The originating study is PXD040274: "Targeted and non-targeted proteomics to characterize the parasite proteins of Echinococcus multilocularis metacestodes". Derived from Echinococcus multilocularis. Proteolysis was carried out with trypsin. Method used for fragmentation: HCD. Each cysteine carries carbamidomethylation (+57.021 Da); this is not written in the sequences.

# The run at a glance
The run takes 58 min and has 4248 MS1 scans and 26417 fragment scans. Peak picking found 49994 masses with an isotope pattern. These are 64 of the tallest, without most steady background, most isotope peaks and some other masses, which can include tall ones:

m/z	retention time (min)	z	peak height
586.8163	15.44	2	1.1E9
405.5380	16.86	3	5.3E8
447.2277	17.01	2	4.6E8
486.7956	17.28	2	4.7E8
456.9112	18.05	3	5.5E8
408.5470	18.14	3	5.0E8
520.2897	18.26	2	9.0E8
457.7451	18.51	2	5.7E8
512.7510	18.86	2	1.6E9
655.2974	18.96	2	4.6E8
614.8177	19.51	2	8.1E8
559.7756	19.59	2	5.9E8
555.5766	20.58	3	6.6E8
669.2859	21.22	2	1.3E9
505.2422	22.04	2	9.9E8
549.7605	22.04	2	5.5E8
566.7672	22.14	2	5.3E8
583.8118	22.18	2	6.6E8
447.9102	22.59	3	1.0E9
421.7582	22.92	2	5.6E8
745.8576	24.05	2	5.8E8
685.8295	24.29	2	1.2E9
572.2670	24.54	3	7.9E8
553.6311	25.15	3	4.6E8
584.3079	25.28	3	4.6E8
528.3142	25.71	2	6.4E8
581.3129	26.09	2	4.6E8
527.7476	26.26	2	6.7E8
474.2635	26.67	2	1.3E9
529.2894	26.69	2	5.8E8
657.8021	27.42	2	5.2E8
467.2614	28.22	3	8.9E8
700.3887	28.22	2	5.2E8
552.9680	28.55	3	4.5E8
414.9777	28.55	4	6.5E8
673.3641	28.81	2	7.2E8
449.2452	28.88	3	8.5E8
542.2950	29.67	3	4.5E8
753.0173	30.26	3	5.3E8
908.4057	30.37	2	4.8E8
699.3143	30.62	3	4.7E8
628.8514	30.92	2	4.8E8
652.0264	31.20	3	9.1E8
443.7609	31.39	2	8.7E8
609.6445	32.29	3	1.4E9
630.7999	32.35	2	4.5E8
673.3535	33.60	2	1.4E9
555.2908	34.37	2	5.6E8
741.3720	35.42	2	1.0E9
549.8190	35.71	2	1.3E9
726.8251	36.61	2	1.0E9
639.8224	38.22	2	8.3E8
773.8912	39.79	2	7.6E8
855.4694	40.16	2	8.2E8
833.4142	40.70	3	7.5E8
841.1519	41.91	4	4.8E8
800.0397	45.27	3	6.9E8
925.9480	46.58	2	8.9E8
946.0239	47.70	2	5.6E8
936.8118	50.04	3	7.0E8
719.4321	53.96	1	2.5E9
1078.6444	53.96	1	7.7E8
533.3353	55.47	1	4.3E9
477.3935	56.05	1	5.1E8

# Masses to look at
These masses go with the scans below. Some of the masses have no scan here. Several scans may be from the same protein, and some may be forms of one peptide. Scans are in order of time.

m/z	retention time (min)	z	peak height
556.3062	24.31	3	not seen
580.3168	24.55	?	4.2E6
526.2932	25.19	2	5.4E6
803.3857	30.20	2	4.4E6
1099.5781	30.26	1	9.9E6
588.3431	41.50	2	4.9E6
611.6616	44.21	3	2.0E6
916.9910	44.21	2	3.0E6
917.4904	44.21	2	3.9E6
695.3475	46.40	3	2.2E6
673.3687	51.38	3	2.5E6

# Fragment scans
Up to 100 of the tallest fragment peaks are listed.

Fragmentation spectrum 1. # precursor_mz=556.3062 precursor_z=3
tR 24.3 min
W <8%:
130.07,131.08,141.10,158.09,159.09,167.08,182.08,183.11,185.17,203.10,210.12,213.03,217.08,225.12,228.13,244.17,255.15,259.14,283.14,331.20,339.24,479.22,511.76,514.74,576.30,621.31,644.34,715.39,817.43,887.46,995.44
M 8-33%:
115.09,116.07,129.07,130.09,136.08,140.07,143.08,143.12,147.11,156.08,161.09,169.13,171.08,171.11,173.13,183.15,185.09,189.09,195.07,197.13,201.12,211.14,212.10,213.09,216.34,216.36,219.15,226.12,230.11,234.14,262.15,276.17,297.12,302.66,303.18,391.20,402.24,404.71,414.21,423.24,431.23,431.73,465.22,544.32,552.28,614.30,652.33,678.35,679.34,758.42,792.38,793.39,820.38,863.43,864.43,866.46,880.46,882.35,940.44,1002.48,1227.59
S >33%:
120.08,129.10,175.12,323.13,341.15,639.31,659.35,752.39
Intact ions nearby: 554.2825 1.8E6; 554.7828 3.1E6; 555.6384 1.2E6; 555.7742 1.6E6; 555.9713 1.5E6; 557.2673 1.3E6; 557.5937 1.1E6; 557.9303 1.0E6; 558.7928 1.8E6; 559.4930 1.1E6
Annotated peaks:
175.12	y1
303.18	y3
431.23	y4
544.32	y5
659.35	y6
758.42	y7
887.46	y8
1002.48	y9
1227.59	y11
614.30	y11 2+
678.35	y12 2+
197.13	b2
158.09	y1-NH3
414.21	y4-NH3
211.14	b4-NH3 2+
169.13	a2
339.24	internal PIK
341.15	internal PQD
Suggested sequence: VPIKPQDEVDIQGAR via the M+2 peak
Est. probability: 0.99

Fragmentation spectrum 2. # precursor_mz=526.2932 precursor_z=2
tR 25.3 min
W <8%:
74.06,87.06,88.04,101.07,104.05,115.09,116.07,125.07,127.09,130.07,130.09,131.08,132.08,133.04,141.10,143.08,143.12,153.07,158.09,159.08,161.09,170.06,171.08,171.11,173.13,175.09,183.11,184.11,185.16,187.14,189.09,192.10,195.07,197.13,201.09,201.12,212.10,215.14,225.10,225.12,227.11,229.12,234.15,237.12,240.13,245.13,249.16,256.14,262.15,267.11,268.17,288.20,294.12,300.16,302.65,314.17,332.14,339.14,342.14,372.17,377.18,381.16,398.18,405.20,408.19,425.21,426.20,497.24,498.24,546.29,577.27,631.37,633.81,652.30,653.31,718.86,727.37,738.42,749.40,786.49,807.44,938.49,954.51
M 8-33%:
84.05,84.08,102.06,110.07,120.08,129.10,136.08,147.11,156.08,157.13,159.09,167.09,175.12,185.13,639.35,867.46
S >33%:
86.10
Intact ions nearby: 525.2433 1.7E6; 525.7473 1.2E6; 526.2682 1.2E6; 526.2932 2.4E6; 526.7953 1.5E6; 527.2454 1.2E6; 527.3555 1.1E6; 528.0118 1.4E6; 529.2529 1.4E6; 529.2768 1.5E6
Annotated peaks:
175.12	y1
262.15	y2
425.21	y3
639.35	y5
738.42	y6
867.46	y7
938.49	y8
185.13	b2
314.17	b3
158.09	y1-NH3
245.13	y2-NH3
408.19	y3-NH3
157.13	a2
300.16	internal AEV
74.06	imm(T)
84.05	imm(E-H2O)
86.10	imm(L/I)
102.06	imm(E)
136.08	imm(Y)
Suggested sequence: IAEVLTYSR
Est. probability: 0.99

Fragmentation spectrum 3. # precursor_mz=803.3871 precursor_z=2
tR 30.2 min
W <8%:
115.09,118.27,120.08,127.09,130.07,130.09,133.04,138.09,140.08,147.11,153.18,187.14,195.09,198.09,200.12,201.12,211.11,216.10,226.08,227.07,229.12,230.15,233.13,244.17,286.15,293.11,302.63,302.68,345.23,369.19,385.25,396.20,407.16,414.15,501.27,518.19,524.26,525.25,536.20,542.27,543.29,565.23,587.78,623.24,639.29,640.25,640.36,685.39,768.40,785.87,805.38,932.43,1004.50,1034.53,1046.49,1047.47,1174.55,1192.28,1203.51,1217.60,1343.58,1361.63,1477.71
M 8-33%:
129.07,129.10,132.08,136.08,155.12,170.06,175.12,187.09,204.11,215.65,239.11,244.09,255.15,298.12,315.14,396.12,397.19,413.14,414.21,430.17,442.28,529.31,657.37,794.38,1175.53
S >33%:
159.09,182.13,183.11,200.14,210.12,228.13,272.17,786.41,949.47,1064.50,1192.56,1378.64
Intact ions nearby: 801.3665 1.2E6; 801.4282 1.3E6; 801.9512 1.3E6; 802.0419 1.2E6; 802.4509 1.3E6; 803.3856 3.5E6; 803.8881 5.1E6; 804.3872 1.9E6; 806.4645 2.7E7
Annotated peaks:
175.12	y1
272.17	y2
385.25	y3
442.28	y4
529.31	y5
657.37	y6
786.41	y7
949.47	y8
1064.50	y9
1192.56	y10
1378.64	y11
1477.71	y12
228.13	b2
414.21	b3
542.27	b4
255.15	y2-NH3
768.40	y7-H2O
1046.49	y9-H2O
1047.47	y9-NH3
1174.55	y10-H2O
1175.53	y10-NH3
587.78	y10-H2O 2+
210.12	b2-H2O
211.11	b2-NH3
396.20	b3-H2O
397.19	b3-NH3
524.26	b4-H2O
639.29	b5-H2O
1203.51	b10-H2O
200.14	a2
794.38	precursor-H2O 2+
198.09	internal QS-H2O
216.10	internal QS
244.09	internal QD
286.15	internal VW
293.11	internal YE
315.14	internal WQ
407.16	internal QDY
430.17	internal WQD
536.20	internal QDYE
136.08	imm(Y)
159.09	imm(W)
Suggested sequence: QVWQDYEQSGIPR
Est. probability: 0.99

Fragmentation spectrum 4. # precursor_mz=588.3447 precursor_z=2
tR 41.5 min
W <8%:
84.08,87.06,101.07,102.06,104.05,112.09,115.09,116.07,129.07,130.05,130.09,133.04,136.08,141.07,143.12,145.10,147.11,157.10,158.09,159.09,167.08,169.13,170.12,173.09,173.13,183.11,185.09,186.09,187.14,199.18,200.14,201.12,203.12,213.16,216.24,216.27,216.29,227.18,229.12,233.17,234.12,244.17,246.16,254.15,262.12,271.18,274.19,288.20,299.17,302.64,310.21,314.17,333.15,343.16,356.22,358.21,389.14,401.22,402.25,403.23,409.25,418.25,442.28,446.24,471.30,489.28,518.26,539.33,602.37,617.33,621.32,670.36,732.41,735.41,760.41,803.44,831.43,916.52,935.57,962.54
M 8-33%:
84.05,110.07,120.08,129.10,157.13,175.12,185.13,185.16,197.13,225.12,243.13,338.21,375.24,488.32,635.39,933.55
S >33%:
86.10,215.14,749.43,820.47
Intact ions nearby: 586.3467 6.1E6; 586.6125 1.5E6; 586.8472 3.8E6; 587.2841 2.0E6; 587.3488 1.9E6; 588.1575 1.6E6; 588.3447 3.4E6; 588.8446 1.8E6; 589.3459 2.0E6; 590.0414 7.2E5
Annotated peaks:
175.12	y1
288.20	y2
375.24	y3
488.32	y4
635.39	y5
749.43	y6
820.47	y7
933.55	y8
243.13	b2
356.22	b3
158.09	y1-NH3
271.18	y2-NH3
358.21	y3-NH3
471.30	y4-NH3
732.41	y6-NH3
803.44	y7-NH3
916.52	y8-NH3
225.12	b2-H2O
338.21	b3-H2O
409.25	b4-H2O
670.36	b6-H2O
102.06	a1
215.14	a2
157.13	internal LA-CO
173.13	internal IS-CO
183.11	internal IS-H2O
185.13	internal LA
186.09	internal AN
199.18	internal LL-CO
201.12	internal IS
227.18	internal LL
234.12	internal NF-CO
262.12	internal NF
299.17	internal LAN
333.15	internal ANF
446.24	internal LANF
84.05	imm(E-H2O)
86.10	imm(L/I)
87.06	imm(N)
112.09	imm(R-NH3)
120.08	imm(F)
Suggested sequence: ELLANFISLR
Est. probability: 0.99

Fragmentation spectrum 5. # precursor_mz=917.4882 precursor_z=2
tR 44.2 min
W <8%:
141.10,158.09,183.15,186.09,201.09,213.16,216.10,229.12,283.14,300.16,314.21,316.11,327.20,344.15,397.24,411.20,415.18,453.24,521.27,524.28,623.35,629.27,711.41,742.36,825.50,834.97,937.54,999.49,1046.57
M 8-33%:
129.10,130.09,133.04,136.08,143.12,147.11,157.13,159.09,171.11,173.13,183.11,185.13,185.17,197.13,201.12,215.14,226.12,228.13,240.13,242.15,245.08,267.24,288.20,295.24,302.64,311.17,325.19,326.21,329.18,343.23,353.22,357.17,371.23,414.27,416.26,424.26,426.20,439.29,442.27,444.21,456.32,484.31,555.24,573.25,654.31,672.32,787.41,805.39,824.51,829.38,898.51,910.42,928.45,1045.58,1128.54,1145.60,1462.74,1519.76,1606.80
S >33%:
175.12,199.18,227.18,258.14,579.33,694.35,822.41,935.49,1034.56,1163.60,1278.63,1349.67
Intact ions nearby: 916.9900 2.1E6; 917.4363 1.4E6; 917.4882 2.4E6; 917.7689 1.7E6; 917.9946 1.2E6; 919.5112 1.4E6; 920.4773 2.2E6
Annotated peaks:
175.12	y1
288.20	y2
416.26	y3
579.33	y4
694.35	y5
822.41	y6
935.49	y7
1034.56	y8
1163.60	y9
1278.63	y10
1349.67	y11
1462.74	y12
1519.76	y13
1606.80	y14
227.18	b2
314.21	b3
371.23	b4
484.31	b5
158.09	y1-NH3
805.39	y6-NH3
1145.60	y9-H2O
353.22	b4-H2O
199.18	a2
343.23	a4
456.32	a5
143.12	internal GL-CO
157.13	internal LA-CO
171.11	internal GL
173.13	internal LS-CO
183.11	internal LS-H2O
185.13	internal LA
185.17	internal VL-CO
201.12	internal LS
213.16	internal VL
229.12	internal EV
240.13	internal LSG-H2O
242.15	internal LQ
245.08	internal DE
258.14	internal LSG
300.16	internal LAD
316.11	internal ADE
329.18	internal SGLA
344.15	internal DEV
357.17	internal LQD
415.18	internal ADEV
136.08	imm(Y)
Suggested sequence: LLSGLADEVLQDYQIR via the M+1 peak
Est. probability: 0.99

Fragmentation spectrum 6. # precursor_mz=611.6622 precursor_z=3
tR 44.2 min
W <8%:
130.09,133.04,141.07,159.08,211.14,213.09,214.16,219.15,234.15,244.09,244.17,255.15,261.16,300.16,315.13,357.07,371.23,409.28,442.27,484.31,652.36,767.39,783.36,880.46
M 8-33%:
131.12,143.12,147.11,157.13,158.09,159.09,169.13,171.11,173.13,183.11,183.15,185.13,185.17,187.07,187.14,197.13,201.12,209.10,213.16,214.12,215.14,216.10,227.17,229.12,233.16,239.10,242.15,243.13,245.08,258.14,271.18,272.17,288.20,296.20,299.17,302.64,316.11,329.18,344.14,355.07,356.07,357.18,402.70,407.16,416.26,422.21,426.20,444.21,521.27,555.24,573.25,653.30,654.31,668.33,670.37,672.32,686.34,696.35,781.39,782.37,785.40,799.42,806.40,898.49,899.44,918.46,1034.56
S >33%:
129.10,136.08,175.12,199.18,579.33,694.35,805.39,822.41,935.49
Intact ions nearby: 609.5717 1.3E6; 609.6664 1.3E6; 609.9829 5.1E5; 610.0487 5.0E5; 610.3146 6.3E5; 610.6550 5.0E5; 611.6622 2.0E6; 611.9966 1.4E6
Annotated peaks:
175.12	y1
288.20	y2
416.26	y3
579.33	y4
694.35	y5
822.41	y6
935.49	y7
1034.56	y8
227.17	b2
371.23	b4
484.31	b5
670.37	b7
799.42	b8
898.49	b9
158.09	y1-NH3
271.18	y2-NH3
805.39	y6-NH3
402.70	y6-H2O 2+
918.46	y7-NH3
296.20	b3-H2O
199.18	a2
143.12	internal GL-CO
157.13	internal LA-CO
159.08	internal AD-CO
171.11	internal GL
173.13	internal LS-CO
183.11	internal LS-H2O
185.13	internal LA
185.17	internal VL-CO
187.07	internal AD
201.12	internal LS
213.16	internal VL
214.16	internal LQ-CO
216.10	internal QD-CO
229.12	internal EV
242.15	internal LQ
244.09	internal QD
245.08	internal DE
258.14	internal LSG
300.16	internal LAD
316.11	internal ADE
329.18	internal SGLA
344.14	internal DEV
357.18	internal LQD
407.16	internal QDY
136.08	imm(Y)
Suggested sequence: LLSGLADEVLQDYQIR
Est. probability: 0.99

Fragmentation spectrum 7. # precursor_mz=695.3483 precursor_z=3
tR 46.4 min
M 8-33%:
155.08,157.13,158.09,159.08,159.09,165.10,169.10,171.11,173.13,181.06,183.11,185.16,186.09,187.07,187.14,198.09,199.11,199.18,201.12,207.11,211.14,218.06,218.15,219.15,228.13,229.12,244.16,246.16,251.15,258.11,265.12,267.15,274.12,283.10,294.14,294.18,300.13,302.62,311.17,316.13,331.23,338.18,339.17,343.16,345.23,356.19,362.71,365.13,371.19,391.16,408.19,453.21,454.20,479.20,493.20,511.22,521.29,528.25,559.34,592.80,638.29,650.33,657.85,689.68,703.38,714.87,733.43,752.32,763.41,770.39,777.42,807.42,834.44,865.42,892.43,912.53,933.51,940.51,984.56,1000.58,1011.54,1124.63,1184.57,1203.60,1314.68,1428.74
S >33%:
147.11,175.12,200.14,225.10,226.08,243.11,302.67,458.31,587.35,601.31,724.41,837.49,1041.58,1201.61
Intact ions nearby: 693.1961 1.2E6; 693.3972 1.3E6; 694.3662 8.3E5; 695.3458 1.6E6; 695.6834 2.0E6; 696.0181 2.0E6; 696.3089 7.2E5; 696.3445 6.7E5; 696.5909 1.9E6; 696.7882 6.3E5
Annotated peaks:
175.12	y1
345.23	y3
458.31	y4
587.35	y5
294.18	y5 2+
724.41	y6
362.71	y6 2+
837.49	y7
984.56	y8
1041.58	y9
521.29	y9 2+
1201.61	y10
601.31	y10 2+
657.85	y11 2+
1428.74	y12
714.87	y12 2+
807.42	y14 2+
243.11	b2
356.19	b3
528.25	b5
158.09	y1-NH3
592.80	y10-NH3 2+
770.39	y13-NH3 2+
225.10	b2-H2O
226.08	b2-NH3
338.18	b3-H2O
339.17	b3-NH3
453.21	b4-H2O
511.22	b5-NH3
638.29	b6-H2O
865.42	b8-H2O
171.11	internal LG
186.09	internal GQ
200.14	internal NL-CO
201.12	internal LD-CO
218.06	internal CG
228.13	internal NL
229.12	internal LD
251.15	internal LH
274.12	internal LC
300.13	internal GQN
343.16	internal NLD
365.13	internal CGF
Suggested sequence: QNLDGQNLCGFLHELGLR
Est. probability: 0.99

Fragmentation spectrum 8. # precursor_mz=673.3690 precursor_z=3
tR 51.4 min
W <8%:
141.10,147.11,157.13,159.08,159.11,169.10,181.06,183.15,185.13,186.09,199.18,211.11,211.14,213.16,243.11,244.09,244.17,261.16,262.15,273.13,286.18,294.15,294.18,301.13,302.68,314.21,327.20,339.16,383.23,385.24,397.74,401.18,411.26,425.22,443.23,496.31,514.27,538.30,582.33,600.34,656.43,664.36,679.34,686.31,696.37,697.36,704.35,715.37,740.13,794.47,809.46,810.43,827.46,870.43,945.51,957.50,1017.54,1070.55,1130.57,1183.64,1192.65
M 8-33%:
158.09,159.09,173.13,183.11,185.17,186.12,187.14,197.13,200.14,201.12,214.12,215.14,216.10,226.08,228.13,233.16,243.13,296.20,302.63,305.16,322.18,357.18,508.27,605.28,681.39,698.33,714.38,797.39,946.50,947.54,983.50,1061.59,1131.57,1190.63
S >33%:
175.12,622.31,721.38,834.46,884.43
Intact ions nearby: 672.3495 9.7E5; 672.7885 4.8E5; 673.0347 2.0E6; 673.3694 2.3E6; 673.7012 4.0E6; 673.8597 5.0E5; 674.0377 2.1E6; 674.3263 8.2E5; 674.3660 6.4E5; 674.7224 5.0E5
Annotated peaks:
175.12	y1
322.18	y2
508.27	y3
622.31	y4
721.38	y5
834.46	y6
947.54	y7
1061.59	y8
1190.63	y9
201.12	b2
314.21	b3
385.24	b4
600.34	b6
714.38	b7
827.46	b8
1070.55	b10
1183.64	b11
158.09	y1-NH3
305.16	y2-NH3
605.28	y4-NH3
704.35	y5-NH3
183.11	b2-H2O
296.20	b3-H2O
696.37	b7-H2O
809.46	b8-H2O
810.43	b8-NH3
173.13	a2
157.13	internal IA-CO
159.08	internal AS
185.13	internal IA
185.17	internal LV-CO
186.12	internal VN-CO
187.14	internal TI-CO
197.13	internal TI-H2O
200.14	internal NL-CO
213.16	internal LV
214.12	internal VN
215.14	internal TI
216.10	internal SQ
226.08	internal EN-H2O
228.13	internal NL
243.11	internal QN
243.13	internal LE
244.09	internal EN
273.13	internal NW-CO
286.18	internal TIA
301.13	internal NW
327.20	internal LVN
339.16	internal NLE-H2O
357.18	internal NLE
401.18	internal ASQN
159.09	imm(W)
Suggested sequence: VTIASQNLENLLVNWFR via the M+1 peak
Est. probability: 0.99

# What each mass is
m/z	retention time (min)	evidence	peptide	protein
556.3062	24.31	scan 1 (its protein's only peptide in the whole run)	VPIKPQDEVDIQGAR via the M+2 peak	Expressed protein (A0A068XZJ6) (rests on one peptide)
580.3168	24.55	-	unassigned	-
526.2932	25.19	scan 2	IAEVLTYSR	Exocyst complex component 5 (A0A068Y2K2)
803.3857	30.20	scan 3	QVWQDYEQSGIPR	Exocyst complex component 5 (A0A068Y2K2)
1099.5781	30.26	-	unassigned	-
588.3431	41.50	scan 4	ELLANFISLR	Exocyst complex component 5 (A0A068Y2K2)
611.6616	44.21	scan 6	LLSGLADEVLQDYQIR	Exocyst complex component 5 (A0A068Y2K2)
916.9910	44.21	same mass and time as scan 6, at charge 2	LLSGLADEVLQDYQIR	Exocyst complex component 5 (A0A068Y2K2)
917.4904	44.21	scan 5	LLSGLADEVLQDYQIR via the M+1 peak	Exocyst complex component 5 (A0A068Y2K2)
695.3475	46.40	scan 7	QNLDGQNLCGFLHELGLR	Exocyst complex component 5 (A0A068Y2K2)
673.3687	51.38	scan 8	VTIASQNLENLLVNWFR via the M+1 peak	Exocyst complex component 5 (A0A068Y2K2)

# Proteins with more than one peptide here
- Scans 2, 3, 4, 5, 6, 7 and 8: 6 peptides of Exocyst complex component 5 (EmuJ_000342100, A0A068Y2K2). These scans cover residues 200-216, 230-238, 350-365, 613-630 and 694-716 of its 741 residues.